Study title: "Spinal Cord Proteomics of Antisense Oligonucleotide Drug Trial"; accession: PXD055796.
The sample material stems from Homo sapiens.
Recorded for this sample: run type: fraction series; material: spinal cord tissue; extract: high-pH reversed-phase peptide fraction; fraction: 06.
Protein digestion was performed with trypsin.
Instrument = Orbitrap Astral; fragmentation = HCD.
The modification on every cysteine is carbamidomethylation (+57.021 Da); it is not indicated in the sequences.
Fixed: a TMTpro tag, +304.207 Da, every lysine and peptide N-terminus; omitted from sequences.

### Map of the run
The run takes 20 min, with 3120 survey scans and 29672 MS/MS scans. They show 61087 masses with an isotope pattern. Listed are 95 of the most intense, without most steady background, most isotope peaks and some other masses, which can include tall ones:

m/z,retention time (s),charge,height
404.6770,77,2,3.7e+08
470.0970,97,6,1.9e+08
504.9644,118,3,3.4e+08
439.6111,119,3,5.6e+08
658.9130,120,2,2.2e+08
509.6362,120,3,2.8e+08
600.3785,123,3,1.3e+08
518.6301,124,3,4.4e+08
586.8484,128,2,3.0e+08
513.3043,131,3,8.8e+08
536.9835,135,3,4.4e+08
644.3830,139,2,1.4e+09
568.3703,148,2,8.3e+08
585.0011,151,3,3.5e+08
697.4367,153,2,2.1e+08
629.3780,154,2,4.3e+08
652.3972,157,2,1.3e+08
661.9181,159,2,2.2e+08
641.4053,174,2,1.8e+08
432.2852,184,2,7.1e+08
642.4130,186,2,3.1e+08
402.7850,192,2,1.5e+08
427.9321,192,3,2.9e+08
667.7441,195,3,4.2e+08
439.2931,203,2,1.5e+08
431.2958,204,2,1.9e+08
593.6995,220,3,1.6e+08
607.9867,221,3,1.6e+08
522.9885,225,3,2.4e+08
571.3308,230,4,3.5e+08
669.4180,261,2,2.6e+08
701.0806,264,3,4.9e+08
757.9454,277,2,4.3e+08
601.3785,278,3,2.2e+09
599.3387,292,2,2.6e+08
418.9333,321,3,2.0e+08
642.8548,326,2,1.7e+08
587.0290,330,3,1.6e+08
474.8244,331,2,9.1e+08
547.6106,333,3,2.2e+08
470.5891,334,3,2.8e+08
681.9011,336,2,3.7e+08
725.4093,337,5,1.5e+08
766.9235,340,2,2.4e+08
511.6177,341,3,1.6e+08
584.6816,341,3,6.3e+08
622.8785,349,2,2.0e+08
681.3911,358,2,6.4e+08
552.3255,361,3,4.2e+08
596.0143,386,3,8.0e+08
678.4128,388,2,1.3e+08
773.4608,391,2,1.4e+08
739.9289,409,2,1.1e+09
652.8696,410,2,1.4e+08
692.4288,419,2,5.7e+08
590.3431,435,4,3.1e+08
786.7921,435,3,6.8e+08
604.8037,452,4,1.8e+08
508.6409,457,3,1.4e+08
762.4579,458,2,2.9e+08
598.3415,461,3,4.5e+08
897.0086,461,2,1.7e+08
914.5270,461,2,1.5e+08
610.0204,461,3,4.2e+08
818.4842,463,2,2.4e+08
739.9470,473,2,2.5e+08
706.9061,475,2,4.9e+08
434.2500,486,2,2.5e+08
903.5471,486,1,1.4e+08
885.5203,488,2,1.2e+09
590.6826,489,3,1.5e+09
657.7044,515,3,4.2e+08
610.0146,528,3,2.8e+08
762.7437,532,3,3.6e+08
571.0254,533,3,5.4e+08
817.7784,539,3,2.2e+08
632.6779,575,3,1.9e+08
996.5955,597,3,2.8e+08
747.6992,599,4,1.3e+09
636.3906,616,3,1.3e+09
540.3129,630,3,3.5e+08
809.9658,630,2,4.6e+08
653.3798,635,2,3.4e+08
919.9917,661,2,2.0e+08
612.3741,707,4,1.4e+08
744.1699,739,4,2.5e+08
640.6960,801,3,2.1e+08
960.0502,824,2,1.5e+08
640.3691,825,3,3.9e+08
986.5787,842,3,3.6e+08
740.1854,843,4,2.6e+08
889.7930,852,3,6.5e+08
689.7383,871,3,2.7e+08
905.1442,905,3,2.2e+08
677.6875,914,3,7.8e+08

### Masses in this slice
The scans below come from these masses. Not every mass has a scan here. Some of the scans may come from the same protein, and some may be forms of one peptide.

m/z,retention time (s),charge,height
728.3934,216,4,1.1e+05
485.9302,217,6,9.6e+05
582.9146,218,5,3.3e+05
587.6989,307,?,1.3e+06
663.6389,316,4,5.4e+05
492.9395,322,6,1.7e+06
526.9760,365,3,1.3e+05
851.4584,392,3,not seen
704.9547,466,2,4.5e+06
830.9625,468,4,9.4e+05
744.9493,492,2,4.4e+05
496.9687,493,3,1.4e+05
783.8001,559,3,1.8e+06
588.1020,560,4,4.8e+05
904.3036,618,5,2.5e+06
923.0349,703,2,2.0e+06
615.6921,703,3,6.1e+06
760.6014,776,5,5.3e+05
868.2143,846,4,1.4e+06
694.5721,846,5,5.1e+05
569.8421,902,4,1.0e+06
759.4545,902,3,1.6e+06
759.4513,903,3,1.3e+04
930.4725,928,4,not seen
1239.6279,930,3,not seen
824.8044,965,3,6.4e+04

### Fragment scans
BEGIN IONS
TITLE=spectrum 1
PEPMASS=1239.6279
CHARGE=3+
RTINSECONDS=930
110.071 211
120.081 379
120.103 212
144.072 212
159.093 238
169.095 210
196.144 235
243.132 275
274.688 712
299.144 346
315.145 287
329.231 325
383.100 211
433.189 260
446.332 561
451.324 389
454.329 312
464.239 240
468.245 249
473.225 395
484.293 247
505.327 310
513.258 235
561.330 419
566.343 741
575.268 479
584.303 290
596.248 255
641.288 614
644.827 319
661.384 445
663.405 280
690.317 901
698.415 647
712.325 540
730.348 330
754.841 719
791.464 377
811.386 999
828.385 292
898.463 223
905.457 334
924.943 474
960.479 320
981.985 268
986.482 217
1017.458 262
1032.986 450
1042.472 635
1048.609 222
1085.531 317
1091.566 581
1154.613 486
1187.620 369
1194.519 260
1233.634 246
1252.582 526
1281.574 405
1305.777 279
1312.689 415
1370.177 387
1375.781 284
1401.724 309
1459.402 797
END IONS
Peaks accounted for: 451.324 is y1 +K | 566.343 is y2 +D | 1154.613 is y7 | 1312.689 is y21^2+ | 473.225 is b5^2+ | 575.268 is b7^2+ +FG | 690.317 is b9^2+ +MV | 754.841 is b10^2+ +E | 811.386 is b11^2+ +L | 924.943 is b13^2+ +LN | 981.985 is b14^2+ +N | 1233.634 is prec-NH3^3+ | 110.071 is imm H | 120.081 is imm F
Top hit: EMDQHFGMVELLNNTANSLLSVCEIDK picked at isotope +1 - 90%

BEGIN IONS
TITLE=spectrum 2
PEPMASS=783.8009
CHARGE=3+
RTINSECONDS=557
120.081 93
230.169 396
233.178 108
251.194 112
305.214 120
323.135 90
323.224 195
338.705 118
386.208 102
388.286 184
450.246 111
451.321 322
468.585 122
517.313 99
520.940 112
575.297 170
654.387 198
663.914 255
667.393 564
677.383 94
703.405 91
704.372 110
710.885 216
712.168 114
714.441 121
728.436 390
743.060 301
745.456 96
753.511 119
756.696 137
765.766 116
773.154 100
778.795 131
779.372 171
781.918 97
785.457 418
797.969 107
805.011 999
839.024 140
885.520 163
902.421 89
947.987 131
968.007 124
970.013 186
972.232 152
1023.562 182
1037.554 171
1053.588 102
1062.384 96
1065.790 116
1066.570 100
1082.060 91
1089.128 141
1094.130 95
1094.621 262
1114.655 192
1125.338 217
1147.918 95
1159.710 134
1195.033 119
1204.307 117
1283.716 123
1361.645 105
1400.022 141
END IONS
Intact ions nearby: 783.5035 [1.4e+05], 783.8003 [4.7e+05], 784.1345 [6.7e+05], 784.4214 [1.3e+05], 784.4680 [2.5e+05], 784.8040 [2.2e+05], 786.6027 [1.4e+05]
Peaks accounted for: 451.321 is y1 +K | 667.393 is y3 +SE | 1023.562 is y6 +ENL | 1283.716 is y8 +LF | 663.914 is b6^2+ | 728.436 is b7^2+ +E | 785.457 is b8^2+ +N | 885.520 is b10^2+ +LS | 120.081 is imm F | 305.214 is whole tag
Top hit: TKVELFENLSEK - 98%

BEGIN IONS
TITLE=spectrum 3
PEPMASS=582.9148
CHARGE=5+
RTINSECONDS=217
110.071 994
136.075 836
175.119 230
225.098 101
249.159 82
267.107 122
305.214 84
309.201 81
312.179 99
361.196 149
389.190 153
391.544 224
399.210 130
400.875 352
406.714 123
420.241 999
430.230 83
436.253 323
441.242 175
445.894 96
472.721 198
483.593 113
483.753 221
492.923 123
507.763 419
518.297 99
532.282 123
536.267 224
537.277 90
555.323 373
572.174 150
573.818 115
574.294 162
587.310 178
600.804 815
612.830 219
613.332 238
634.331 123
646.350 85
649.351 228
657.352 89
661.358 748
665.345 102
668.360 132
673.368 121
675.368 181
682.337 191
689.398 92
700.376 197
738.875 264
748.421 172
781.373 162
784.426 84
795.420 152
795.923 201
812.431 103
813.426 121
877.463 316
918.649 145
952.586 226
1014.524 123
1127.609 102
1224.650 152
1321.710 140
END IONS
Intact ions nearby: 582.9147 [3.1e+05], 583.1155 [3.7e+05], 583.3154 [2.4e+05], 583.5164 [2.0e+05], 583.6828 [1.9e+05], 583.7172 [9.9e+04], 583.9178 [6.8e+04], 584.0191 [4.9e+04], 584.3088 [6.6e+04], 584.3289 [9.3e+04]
Peaks accounted for: 175.119 is y1 +R | 312.179 is y2 +H | 399.210 is y3 +S | 536.267 is y4 +H | 649.351 is y5 +I | 748.421 is y6 +V | 877.463 is y7 +E | 1014.524 is y8 +H | 507.763 is y8^2+ | 1127.609 is y9 +I | 1224.650 is y10 +P | 612.830 is y10^2+ | 1321.710 is y11 +P | 661.358 is y11^2+ | 441.242 is y11^3+ | 700.376 is y18^3+ | 420.241 is b1 +D | 675.368 is b4 +PAS | 812.431 is b5 +H | 406.714 is b5^2+ | 483.753 is b7^2+ +PG | 532.282 is b8^2+ +P | 600.804 is b9^2+ +H | 400.875 is b9^3+ | 682.337 is b10^2+ +Y | 738.875 is b11^2+ +L | 492.923 is b11^3+ | 795.420 is b12^2+ +L | 430.230 is y7-H2O^2+ | 657.352 is b4-H2O | 784.426 is a5 | 225.098 is int SH | 267.107 is int HE | 389.190 is int HPGP | 574.294 is int PPIHE | 673.368 is int PPIHEV | 689.398 is int PIHEVI | 110.071 is imm H | 136.075 is imm Y | 305.214 is whole tag | 613.332 is y10^2+ isotope | 795.923 is b12^2+ isotope
Top hit: DPASHPGPHYLLPPIHEVIHSHR - 99%

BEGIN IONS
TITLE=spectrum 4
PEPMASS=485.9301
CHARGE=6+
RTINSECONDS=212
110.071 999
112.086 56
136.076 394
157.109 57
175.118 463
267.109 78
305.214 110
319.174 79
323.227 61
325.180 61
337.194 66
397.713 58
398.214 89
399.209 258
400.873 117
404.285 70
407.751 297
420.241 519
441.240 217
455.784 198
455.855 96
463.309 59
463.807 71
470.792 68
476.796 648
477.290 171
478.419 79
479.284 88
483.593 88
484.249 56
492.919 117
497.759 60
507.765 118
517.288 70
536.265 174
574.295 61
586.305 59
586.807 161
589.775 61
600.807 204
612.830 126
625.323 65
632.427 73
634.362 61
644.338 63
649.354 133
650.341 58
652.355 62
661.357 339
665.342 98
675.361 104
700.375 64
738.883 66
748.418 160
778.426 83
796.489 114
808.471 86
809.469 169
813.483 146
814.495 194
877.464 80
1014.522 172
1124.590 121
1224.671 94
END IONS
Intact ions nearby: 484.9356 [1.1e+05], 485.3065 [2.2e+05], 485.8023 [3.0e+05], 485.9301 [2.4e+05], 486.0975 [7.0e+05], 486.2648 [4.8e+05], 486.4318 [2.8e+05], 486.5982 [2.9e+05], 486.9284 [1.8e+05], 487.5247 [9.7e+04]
The same neutral mass as scan 3, in a different charge state and at about the same time. The peaks in common include scan 3's y7, y8, y8^2+, y10, y10^2+, y11^2+, y11^3+ and y18^3+.
Peaks accounted for: 175.118 is y1 +R | 399.209 is y3 +SH | 536.265 is y4 +H | 649.354 is y5 +I | 325.180 is y5^2+ | 748.418 is y6 +V | 877.464 is y7 +E | 1014.522 is y8 +H | 507.765 is y8^2+ | 1224.671 is y10 +PI | 612.830 is y10^2+ | 661.357 is y11^2+ +P | 441.240 is y11^3+ | 700.375 is y18^3+ | 420.241 is b1 +D | 517.288 is b2 +P | 675.361 is b4 +AS | 600.807 is b9^2+ | 400.873 is b9^3+ | 738.883 is b11^2+ +YL | 492.919 is b11^3+ | 157.109 is y1-H2O | 652.355 is y11-H2O^2+ | 397.713 is b5-H2O^2+ | 267.109 is int HE | 574.295 is int PPIHE | 665.342 is int PGPHYL | 110.071 is imm H | 112.086 is imm R-NH3 | 136.076 is imm Y | 305.214 is whole tag
Top hit: DPASHPGPHYLLPPIHEVIHSHR - 99%

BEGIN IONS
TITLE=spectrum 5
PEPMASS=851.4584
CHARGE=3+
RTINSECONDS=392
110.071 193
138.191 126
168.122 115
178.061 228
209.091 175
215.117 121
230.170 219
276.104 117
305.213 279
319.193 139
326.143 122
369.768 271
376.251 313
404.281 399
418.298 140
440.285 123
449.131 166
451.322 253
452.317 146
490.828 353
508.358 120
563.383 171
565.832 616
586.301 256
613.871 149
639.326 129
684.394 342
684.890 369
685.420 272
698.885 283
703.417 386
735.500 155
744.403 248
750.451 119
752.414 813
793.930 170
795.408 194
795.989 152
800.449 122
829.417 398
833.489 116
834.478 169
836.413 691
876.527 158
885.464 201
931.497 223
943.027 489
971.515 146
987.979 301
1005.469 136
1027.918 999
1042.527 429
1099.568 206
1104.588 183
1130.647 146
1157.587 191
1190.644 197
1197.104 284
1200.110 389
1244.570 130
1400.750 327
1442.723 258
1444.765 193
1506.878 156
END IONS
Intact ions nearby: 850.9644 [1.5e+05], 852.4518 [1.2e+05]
Peaks accounted for: 451.322 is y1 +K | 685.420 is y3 +FS | 800.449 is y4 +D | 931.497 is y5 +M | 1157.587 is y7 +PE | 1130.647 is b4 | 565.832 is b4^2+ | 1042.527 is y6-H2O | 110.071 is imm H
Top hit: KFMDQHPEMDFSK - 90%

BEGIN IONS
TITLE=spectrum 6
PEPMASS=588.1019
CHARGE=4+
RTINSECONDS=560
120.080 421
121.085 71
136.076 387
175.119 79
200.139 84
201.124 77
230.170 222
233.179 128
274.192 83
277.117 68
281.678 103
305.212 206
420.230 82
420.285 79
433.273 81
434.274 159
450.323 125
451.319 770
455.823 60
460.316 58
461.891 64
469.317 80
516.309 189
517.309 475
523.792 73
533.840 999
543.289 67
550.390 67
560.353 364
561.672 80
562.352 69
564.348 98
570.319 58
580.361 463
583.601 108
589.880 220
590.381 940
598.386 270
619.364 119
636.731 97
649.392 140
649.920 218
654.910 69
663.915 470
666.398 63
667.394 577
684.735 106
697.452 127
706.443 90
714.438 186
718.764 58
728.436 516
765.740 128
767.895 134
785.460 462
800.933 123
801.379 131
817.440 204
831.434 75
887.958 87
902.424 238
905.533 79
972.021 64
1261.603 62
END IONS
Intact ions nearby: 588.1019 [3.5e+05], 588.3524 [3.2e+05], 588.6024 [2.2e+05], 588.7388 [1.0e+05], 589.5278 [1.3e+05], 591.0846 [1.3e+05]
The same neutral mass as scan 2, at another charge and at about the same time. The peaks in common include that scan's b6^2+, b7^2+, b8^2+, y1 and y3.
Peaks accounted for: 451.319 is y1 +K | 580.361 is y2 +E | 667.394 is y3 +S | 469.317 is b3^2+ +TKV | 533.840 is b4^2+ +E | 590.381 is b5^2+ +L | 663.915 is b6^2+ +F | 728.436 is b7^2+ +E | 785.460 is b8^2+ +N | 562.352 is y2-H2O | 281.678 is y2-H2O^2+ | 460.316 is b3-H2O^2+ | 654.910 is b6-H2O^2+ | 583.601 is prec-H2O^4+ | 201.124 is int LS | 277.117 is int FE | 120.080 is imm F | 305.212 is whole tag | 121.085 is imm F isotope
Top hit: TKVELFENLSEK - 99%

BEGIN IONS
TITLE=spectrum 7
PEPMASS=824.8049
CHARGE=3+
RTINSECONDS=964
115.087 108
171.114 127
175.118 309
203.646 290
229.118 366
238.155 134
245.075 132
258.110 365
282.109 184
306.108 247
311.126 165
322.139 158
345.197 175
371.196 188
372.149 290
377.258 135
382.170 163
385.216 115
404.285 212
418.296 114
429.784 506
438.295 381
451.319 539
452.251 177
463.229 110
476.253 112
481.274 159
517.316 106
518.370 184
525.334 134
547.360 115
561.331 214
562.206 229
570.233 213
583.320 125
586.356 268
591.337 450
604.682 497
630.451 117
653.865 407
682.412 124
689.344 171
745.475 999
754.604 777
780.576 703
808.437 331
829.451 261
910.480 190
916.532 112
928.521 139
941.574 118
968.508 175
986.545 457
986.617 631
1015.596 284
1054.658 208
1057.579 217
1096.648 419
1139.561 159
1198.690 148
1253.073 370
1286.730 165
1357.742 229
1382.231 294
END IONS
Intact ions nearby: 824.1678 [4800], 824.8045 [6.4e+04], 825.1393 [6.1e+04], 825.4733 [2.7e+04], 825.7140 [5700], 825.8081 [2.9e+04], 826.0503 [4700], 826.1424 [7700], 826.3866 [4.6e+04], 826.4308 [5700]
Peaks accounted for: 175.118 is y1 +R | 829.451 is y7 | 928.521 is y8 +V | 1357.742 is y13 | 404.285 is b1 +V | 630.451 is b3 +LL | 745.475 is b4 +D | 986.617 is b6 +LQ | 385.216 is y3-H2O | 371.196 is y6-NH3^2+ | 968.508 is y9-NH3 | 1198.690 is b8-H2O
Top hit: VLLDLQETSLAGVANQLLDR - 90%

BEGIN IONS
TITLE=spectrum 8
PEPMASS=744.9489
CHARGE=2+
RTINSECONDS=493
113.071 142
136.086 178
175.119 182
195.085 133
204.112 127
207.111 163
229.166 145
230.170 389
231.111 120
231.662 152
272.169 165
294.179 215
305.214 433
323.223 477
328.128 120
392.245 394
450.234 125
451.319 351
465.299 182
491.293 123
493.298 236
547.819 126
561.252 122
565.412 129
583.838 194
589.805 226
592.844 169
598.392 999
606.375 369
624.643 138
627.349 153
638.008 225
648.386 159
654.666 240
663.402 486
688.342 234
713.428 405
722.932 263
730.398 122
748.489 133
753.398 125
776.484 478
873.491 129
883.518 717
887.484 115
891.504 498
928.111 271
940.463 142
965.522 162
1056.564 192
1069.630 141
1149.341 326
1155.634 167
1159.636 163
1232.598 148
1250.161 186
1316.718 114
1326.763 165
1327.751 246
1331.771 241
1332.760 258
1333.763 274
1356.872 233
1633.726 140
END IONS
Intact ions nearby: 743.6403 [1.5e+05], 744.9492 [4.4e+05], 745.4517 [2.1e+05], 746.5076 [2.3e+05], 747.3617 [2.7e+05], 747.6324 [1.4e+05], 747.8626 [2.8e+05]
Peaks accounted for: 451.319 is y1 +K | 598.392 is y2 +F | 713.428 is y3 +D | 883.518 is y5 +GI | 392.245 is b1 +S | 493.298 is b2 +T | 606.375 is b3 +I | 663.402 is b4 +G | 776.484 is b5 +I | 891.504 is b6 +D | 873.491 is b6-H2O | 465.299 is a2 | 748.489 is a5 | 305.214 is whole tag
Top hit: STIGIDFK - 99%

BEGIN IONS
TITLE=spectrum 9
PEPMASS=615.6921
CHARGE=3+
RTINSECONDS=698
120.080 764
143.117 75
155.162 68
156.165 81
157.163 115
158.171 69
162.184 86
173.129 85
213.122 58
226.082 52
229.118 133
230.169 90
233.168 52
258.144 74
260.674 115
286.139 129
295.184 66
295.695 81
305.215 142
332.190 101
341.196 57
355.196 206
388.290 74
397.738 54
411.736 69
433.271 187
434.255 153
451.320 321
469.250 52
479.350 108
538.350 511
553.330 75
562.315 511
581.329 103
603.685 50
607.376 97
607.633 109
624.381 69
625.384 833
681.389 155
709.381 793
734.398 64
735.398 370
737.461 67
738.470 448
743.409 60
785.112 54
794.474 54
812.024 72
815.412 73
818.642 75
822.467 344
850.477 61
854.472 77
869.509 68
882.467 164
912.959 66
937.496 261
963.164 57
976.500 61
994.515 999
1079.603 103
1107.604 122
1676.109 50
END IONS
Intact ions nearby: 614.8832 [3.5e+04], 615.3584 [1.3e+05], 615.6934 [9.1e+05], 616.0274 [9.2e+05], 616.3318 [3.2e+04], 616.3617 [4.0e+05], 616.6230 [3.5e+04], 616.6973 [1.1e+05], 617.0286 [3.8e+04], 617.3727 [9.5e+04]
Peaks accounted for: 451.320 is y1 +K | 538.350 is y2 +S | 625.384 is y3 +S | 738.470 is y4 +L | 433.271 is b1 +Q | 562.315 is b2 +E | 709.381 is b3 +F | 822.467 is b4 +I | 937.496 is b5 +D | 994.515 is b6 +G | 1107.604 is b7 +I | 260.674 is y2-H2O^2+ | 607.376 is y3-H2O | 976.500 is b6-H2O | 681.389 is a3 | 794.474 is a4 | 1079.603 is a7 | 229.118 is int ID | 286.139 is int IDG | 120.080 is imm F | 305.215 is whole tag
Top hit: QEFIDGILSSK - 99%

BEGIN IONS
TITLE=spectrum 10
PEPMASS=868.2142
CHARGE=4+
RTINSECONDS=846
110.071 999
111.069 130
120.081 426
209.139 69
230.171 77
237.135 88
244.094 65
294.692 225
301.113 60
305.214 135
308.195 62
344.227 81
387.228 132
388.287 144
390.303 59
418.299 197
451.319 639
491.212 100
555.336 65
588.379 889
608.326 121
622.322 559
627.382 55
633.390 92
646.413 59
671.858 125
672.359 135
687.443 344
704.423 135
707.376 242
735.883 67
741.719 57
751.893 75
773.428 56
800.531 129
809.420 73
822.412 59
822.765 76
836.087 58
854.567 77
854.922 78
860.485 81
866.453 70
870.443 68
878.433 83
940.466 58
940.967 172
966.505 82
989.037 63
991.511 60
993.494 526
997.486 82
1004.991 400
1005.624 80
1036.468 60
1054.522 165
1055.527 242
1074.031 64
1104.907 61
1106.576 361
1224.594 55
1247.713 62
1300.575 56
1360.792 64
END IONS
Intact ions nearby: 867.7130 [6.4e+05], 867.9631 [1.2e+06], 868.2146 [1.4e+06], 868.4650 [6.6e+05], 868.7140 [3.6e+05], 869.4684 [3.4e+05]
Peaks accounted for: 451.319 is y1 +K | 588.379 is y2 +H | 294.692 is y2^2+ | 687.443 is y3 +V | 344.227 is y3^2+ | 800.531 is y4 +L | 1247.713 is y8 | 1360.792 is y9 +L | 418.299 is b1 +I | 633.390 is b3 +SQ | 704.423 is b4 +A | 993.494 is b6 +CE | 1106.576 is b7 +L | 622.322 is b8^2+ +H | 671.858 is b9^2+ +V | 707.376 is b10^2+ +A | 735.883 is b11^2+ +G | 809.420 is b12^2+ +F | 940.466 is b14^2+ +DF | 1004.991 is b15^2+ +E | 1054.522 is b16^2+ +V | 390.303 is a1 | 209.139 is int HV-CO | 237.135 is int HV | 244.094 is int NE | 301.113 is int NEG | 491.212 is int DFEV | 110.071 is imm H | 120.081 is imm F | 305.214 is whole tag | 672.359 is b9^2+ isotope | 940.967 is b14^2+ isotope
Top hit: ISQACELHVAGFDFEVLNEGFLVHK picked at isotope +2 - 99%

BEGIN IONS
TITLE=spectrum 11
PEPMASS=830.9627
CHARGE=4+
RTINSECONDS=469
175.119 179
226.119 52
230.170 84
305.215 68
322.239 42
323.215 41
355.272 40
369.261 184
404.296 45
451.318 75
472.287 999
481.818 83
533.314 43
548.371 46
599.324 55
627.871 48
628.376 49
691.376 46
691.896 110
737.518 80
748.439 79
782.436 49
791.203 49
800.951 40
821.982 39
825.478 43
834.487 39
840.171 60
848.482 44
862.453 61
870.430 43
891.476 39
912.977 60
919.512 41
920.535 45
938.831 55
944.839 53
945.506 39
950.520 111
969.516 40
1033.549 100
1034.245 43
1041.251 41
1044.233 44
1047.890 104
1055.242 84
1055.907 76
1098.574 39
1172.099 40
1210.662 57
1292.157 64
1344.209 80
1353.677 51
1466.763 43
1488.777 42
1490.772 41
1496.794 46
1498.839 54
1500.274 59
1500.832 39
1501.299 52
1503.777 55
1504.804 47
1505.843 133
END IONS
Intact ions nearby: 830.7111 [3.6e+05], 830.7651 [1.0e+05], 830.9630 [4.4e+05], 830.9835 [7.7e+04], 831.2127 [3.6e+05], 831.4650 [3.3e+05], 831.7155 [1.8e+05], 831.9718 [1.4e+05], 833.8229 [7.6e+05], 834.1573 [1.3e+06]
Peaks accounted for: 175.119 is y1 +R | 472.287 is y4 +PSL | 870.430 is y8 | 862.453 is y17^2+ | 912.977 is y18^2+ +T | 969.516 is y19^2+ +L | 1033.549 is y20^2+ +Q | 1292.157 is y24^2+ | 737.518 is b1 +K | 369.261 is b1^2+ | 481.818 is b3^2+ +PQ | 627.871 is b5^2+ +YE | 691.896 is b6^2+ +Q | 748.439 is b7^2+ +L | 834.487 is b9^2+ +TA | 825.478 is b9-H2O^2+ | 226.119 is int PQ | 305.215 is whole tag | 628.376 is b5^2+ isotope
Top hit: KPQYEQLTAAGQGILSRPGEDPSLR picked at isotope +1 - 90%

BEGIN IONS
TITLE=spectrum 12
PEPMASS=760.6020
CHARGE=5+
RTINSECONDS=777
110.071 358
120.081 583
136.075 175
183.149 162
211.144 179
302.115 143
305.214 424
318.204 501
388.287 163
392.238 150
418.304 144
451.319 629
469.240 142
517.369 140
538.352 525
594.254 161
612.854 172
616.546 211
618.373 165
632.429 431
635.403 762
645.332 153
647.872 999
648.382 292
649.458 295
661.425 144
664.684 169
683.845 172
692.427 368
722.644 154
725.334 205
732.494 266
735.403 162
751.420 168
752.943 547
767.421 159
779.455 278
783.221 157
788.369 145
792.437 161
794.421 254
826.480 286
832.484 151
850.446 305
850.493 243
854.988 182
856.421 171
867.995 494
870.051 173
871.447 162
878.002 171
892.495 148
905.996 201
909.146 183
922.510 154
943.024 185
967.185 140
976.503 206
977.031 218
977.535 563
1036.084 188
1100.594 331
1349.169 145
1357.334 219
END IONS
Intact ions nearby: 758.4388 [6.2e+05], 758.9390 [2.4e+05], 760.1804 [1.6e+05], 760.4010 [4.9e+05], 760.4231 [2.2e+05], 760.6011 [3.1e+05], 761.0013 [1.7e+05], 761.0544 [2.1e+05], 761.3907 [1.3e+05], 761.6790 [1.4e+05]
Peaks accounted for: 451.319 is y1 +K | 538.352 is y2 +S | 635.403 is y3 +P | 318.204 is y3^2+ | 692.427 is y4 +G | 779.455 is y5 +S | 850.493 is y6 +A | 418.304 is b1 +L | 517.369 is b2 +V | 647.872 is b10^2+ | 752.943 is b12^2+ +PI | 826.480 is b13^2+ +F | 618.373 is y3-NH3 | 832.484 is y6-H2O | 683.845 is y11-H2O^2+ | 867.995 is b14-H2O^2+ | 977.031 is b16-H2O^2+ | 977.535 is b16-NH3^2+ | 183.149 is int PI-CO | 211.144 is int PI | 110.071 is imm H | 120.081 is imm F | 305.214 is whole tag
Top hit: LVSQTGPVHAPIFTMSVEVDGNSFEASGPSK picked at isotope +2 - 90%

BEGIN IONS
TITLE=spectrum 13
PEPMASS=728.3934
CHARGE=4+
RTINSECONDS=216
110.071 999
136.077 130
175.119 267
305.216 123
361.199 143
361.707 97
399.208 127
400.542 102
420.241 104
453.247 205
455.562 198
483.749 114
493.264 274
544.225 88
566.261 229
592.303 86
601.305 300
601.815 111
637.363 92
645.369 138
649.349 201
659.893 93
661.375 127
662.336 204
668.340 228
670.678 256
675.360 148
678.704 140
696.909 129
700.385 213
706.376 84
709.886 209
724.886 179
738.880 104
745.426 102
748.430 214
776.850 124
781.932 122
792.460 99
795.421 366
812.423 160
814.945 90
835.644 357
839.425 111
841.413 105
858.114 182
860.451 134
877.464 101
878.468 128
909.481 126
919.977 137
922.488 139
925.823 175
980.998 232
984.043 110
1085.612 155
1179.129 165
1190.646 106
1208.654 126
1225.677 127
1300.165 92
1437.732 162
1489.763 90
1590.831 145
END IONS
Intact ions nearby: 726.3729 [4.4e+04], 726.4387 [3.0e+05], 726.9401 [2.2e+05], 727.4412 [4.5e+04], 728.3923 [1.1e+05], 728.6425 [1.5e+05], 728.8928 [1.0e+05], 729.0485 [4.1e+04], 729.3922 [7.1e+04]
The same neutral mass as scan 3, in a different charge state and at about the same time. Recurring here: scan 3's b11^2+, b12^2+, y1, y3, y5, y6, y7 and y18^3+.
Peaks accounted for: 175.119 is y1 +R | 399.208 is y3 +SH | 649.349 is y5 +IH | 748.430 is y6 +V | 877.464 is y7 +E | 700.385 is y18^3+ | 420.241 is b1 +D | 675.360 is b4 +PAS | 812.423 is b5 +H | 909.481 is b6 +P | 483.749 is b7^2+ +G | 738.880 is b11^2+ | 795.421 is b12^2+ +L | 678.704 is b16^3+ | 1300.165 is b21^2+ | 860.451 is y7-NH3 | 1179.129 is b19-H2O^2+ | 110.071 is imm H | 136.077 is imm Y | 305.216 is whole tag
Top hit: DPASHPGPHYLLPPIHEVIHSHR - 99%

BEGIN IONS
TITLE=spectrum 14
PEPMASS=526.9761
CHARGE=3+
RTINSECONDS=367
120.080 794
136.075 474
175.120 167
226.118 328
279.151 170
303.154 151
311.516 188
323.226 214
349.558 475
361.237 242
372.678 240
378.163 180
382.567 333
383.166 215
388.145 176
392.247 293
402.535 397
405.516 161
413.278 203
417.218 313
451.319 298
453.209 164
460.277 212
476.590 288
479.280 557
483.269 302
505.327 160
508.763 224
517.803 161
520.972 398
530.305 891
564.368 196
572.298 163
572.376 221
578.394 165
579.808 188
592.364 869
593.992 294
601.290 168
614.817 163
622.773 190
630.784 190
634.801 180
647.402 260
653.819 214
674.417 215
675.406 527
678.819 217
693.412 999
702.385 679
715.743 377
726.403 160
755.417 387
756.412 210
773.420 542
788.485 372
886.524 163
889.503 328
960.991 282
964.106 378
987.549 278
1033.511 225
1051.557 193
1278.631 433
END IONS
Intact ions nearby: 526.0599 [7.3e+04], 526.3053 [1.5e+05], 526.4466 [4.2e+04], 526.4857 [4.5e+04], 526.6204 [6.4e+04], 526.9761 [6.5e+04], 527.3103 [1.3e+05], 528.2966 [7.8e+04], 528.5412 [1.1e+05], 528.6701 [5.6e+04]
Peaks accounted for: 175.120 is y1 +R | 417.218 is y3 +NQ | 530.305 is y4 +I | 702.385 is y6 +TA | 773.420 is y7 +A | 886.524 is y8 +L | 987.549 is y9 +T | 392.247 is b1 +S | 479.280 is b2 +S | 592.364 is b3 +L | 693.412 is b4 +T | 755.417 is y7-H2O | 756.412 is y7-NH3 | 675.406 is b4-H2O | 788.485 is b5-H2O | 564.368 is a3 | 520.972 is prec-H2O^3+
Top hit: SSLTLATAINQR - 99%

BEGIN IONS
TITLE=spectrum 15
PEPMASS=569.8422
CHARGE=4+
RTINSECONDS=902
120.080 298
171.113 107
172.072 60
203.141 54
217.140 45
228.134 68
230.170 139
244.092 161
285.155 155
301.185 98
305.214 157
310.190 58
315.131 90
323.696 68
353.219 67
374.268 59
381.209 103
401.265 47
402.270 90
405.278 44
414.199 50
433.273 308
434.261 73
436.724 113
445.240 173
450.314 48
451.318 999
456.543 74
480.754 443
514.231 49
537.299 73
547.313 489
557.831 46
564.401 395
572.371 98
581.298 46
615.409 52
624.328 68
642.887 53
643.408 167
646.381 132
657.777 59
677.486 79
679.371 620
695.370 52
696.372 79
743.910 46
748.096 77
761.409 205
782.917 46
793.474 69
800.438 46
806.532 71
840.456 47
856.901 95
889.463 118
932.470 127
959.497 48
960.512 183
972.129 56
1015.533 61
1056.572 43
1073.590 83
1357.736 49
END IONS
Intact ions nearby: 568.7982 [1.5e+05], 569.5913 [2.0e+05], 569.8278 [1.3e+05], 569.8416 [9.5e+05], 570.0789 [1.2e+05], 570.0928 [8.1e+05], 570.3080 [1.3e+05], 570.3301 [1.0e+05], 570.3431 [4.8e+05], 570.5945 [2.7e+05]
Peaks accounted for: 451.318 is y1 +K | 564.401 is y2 +L | 677.486 is y3 +L | 806.532 is y4 +E | 433.273 is b1 +Q | 547.313 is b2 +N | 646.381 is b3 +V | 761.409 is b4 +D | 889.463 is b5 +Q | 960.512 is b6 +A | 1073.590 is b7 +L | 1357.736 is b10 +LNG | 1056.572 is b7-NH3 | 405.278 is a1 | 285.155 is int LNG | 315.131 is int DQA | 414.199 is int VDQA | 305.214 is whole tag
Top hit: QNVDQALLNGLELLK - 99%

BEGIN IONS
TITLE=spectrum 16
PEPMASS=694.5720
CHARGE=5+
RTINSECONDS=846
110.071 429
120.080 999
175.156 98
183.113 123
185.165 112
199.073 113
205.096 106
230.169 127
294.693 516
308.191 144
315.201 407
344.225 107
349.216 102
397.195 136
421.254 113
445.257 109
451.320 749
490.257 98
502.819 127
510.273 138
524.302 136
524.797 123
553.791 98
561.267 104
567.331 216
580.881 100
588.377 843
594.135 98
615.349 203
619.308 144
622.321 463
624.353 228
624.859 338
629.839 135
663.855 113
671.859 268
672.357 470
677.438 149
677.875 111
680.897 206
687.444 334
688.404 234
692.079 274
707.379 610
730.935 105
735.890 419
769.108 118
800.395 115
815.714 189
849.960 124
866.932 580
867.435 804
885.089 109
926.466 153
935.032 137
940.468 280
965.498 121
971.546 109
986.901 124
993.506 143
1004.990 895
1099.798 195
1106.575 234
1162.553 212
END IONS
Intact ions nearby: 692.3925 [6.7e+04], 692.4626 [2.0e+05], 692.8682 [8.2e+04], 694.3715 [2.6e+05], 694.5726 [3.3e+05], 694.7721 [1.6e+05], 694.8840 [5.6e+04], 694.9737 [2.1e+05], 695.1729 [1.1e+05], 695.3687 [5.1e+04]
Peaks accounted for: 451.320 is y1 +K | 588.377 is y2 +H | 294.693 is y2^2+ | 687.444 is y3 +V | 344.225 is y3^2+ | 502.819 is y6^2+ +GFL | 567.331 is y7^2+ +E | 624.353 is y8^2+ +N | 680.897 is y9^2+ +L | 993.506 is b6 | 1106.575 is b7 +L | 622.321 is b8^2+ +H | 671.859 is b9^2+ +V | 707.379 is b10^2+ +A | 735.890 is b11^2+ +G | 866.932 is b13^2+ +FD | 940.468 is b14^2+ +F | 1004.990 is b15^2+ +E | 615.349 is y8-H2O^2+ | 965.498 is a6 | 205.096 is int GF | 421.254 is int LHVA | 110.071 is imm H | 120.080 is imm F | 624.859 is y8^2+ isotope | 672.357 is b9^2+ isotope | 867.435 is b13^2+ isotope
Top hit: ISQACELHVAGFDFEVLNEGFLVHK picked at isotope +1 - 99%

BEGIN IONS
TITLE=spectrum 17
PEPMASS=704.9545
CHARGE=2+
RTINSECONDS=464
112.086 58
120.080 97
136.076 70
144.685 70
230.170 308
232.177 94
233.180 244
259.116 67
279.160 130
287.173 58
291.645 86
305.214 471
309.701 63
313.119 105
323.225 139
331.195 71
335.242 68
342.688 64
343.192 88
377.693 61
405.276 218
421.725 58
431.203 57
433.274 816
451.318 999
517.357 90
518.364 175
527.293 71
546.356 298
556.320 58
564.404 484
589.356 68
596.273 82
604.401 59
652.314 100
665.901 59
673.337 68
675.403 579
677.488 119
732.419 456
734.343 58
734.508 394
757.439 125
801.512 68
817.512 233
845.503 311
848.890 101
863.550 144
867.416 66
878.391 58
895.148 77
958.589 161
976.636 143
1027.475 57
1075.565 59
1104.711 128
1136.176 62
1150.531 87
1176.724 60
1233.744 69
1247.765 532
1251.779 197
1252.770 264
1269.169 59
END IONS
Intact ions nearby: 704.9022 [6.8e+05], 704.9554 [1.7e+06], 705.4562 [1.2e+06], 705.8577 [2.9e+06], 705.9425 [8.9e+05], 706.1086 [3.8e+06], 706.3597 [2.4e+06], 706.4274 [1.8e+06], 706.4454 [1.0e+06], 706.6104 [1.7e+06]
Peaks accounted for: 451.318 is y1 +K | 564.404 is y2 +L | 677.488 is y3 +I | 734.508 is y4 +G | 863.550 is y5 +E | 976.636 is y6 +L | 433.274 is b1 +Q | 546.356 is b2 +L | 675.403 is b3 +E | 732.419 is b4 +G | 845.503 is b5 +I | 958.589 is b6 +L | 405.276 is a1 | 518.364 is a2 | 817.512 is a5 | 305.214 is whole tag
Top hit: QLEGILK - 95%

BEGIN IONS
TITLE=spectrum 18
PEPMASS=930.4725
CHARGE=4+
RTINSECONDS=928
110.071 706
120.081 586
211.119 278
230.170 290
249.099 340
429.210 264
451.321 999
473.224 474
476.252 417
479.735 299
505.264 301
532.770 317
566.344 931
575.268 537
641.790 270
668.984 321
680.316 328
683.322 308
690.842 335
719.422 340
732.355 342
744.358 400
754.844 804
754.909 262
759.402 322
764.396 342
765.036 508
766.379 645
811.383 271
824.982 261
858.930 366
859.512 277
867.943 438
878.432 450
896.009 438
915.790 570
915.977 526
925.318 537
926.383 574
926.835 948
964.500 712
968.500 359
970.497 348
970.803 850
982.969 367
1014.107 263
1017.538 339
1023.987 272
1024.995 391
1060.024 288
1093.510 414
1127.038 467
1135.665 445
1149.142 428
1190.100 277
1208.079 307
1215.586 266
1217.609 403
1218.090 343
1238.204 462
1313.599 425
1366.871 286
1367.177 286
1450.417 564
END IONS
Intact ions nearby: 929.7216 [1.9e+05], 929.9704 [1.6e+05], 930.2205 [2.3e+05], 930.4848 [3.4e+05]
Peaks accounted for: 451.321 is y1 +K | 566.344 is y2 +D | 968.500 is y5 +CEI | 680.316 is b3 +EMD | 473.224 is b5^2+ +QH | 575.268 is b7^2+ +FG | 754.844 is b10^2+ +MVE | 811.383 is b11^2+ +L | 858.930 is b12-H2O^2+ | 1023.987 is b15-NH3^2+ | 110.071 is imm H | 120.081 is imm F
Top hit: EMDQHFGMVELLNNTANSLLSVCEIDK picked at isotope +3 - 80%; else something unlisted - 20%

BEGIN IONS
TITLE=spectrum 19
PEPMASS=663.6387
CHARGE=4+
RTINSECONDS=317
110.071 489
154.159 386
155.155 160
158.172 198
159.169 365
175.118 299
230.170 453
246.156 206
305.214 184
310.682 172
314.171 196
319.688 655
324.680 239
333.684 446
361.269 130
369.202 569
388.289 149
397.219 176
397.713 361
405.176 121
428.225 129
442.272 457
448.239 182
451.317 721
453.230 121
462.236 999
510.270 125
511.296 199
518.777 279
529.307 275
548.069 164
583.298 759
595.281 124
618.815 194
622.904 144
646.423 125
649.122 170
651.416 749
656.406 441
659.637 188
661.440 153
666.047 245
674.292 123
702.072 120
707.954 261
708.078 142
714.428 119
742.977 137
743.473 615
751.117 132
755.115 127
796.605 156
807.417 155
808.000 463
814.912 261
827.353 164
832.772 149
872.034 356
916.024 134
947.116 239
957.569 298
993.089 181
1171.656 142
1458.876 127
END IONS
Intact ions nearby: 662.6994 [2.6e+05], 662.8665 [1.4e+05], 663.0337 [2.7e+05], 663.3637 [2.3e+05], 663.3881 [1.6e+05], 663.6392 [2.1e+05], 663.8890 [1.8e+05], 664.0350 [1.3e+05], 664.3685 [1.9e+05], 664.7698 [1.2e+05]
Peaks accounted for: 175.118 is y1 +R | 656.406 is y6 | 622.904 is y9^2+ +GVK | 651.416 is y10^2+ +G | 707.954 is y11^2+ +L | 743.473 is y12^2+ +A | 808.000 is y13^2+ +E | 957.569 is y16^2+ +GEL | 993.089 is y17^2+ +A | 708.078 is y18^3+ +H | 442.272 is b1 +H | 529.307 is b2 +S | 333.684 is b3^2+ +H | 369.202 is b4^2+ +A | 397.713 is b5^2+ +G | 462.236 is b6^2+ +E | 518.777 is b7^2+ +L | 583.298 is b8^2+ +E | 618.815 is b9^2+ +A | 511.296 is b2-H2O | 324.680 is b3-H2O^2+ | 453.230 is b6-H2O^2+ | 314.171 is int LEA | 646.423 is int GGVK | 110.071 is imm H | 305.214 is whole tag
Top hit: HSHAGELEALGGVKPAVLTR picked at isotope +1 - 99%

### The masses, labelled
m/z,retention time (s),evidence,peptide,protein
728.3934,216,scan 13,DPASHPGPHYLLPPIHEVIHSHR,HAPLN2
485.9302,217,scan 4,DPASHPGPHYLLPPIHEVIHSHR,HAPLN2
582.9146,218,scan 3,DPASHPGPHYLLPPIHEVIHSHR,HAPLN2
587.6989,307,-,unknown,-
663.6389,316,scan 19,HSHAGELEALGGVKPAVLTR picked at isotope +1,SLC4A1
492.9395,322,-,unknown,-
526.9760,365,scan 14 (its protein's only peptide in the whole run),SSLTLATAINQR,RNF213 (rests on one peptide)
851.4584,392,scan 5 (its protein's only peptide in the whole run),KFMDQHPEMDFSK,NUDC (rests on one peptide)
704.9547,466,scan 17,QLEGILK,DST
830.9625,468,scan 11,KPQYEQLTAAGQGILSRPGEDPSLR picked at isotope +1,DST
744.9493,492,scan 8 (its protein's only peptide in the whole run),STIGIDFK,RAB13 (or a close relative) (rests on one peptide)
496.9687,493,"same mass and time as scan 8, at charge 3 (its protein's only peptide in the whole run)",STIGIDFK,RAB13 (or a close relative) (rests on one peptide)
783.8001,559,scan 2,TKVELFENLSEK,DST
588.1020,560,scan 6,TKVELFENLSEK,DST
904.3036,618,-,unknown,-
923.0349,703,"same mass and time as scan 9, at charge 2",QEFIDGILSSK,DST
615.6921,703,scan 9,QEFIDGILSSK,DST
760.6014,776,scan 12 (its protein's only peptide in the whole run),LVSQTGPVHAPIFTMSVEVDGNSFEASGPSK picked at isotope +2,ILF3 (rests on one peptide)
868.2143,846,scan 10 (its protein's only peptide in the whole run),ISQACELHVAGFDFEVLNEGFLVHK picked at isotope +2,B4GAT1 (rests on one peptide)
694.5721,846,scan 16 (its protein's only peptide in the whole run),ISQACELHVAGFDFEVLNEGFLVHK picked at isotope +1,B4GAT1 (rests on one peptide)
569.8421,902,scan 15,QNVDQALLNGLELLK,DST
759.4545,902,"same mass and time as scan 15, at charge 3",QNVDQALLNGLELLK,DST
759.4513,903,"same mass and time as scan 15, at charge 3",QNVDQALLNGLELLK,DST
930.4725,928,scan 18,EMDQHFGMVELLNNTANSLLSVCEIDK picked at isotope +3 (uncertain),"DST, if the peptide is right"
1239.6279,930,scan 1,EMDQHFGMVELLNNTANSLLSVCEIDK picked at isotope +1,DST
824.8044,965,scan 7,VLLDLQETSLAGVANQLLDR,SLC4A1

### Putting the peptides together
- Scans 1, 2, 6, 9, 11, 15 and 17: 6 peptides of Dystonin (DST, Q03001). These scans cover residues 4266-4277, 4679-4703, 4819-4825, 5003-5029, 5665-5679 and 7220-7230 of its 7570 residues. Scan 18 may belong here too.
- Scans 7 and 19: 2 peptides of Band 3 anion transport protein (SLC4A1, P02730). These scans cover residues 119-138 and 161-180 of its 911 residues.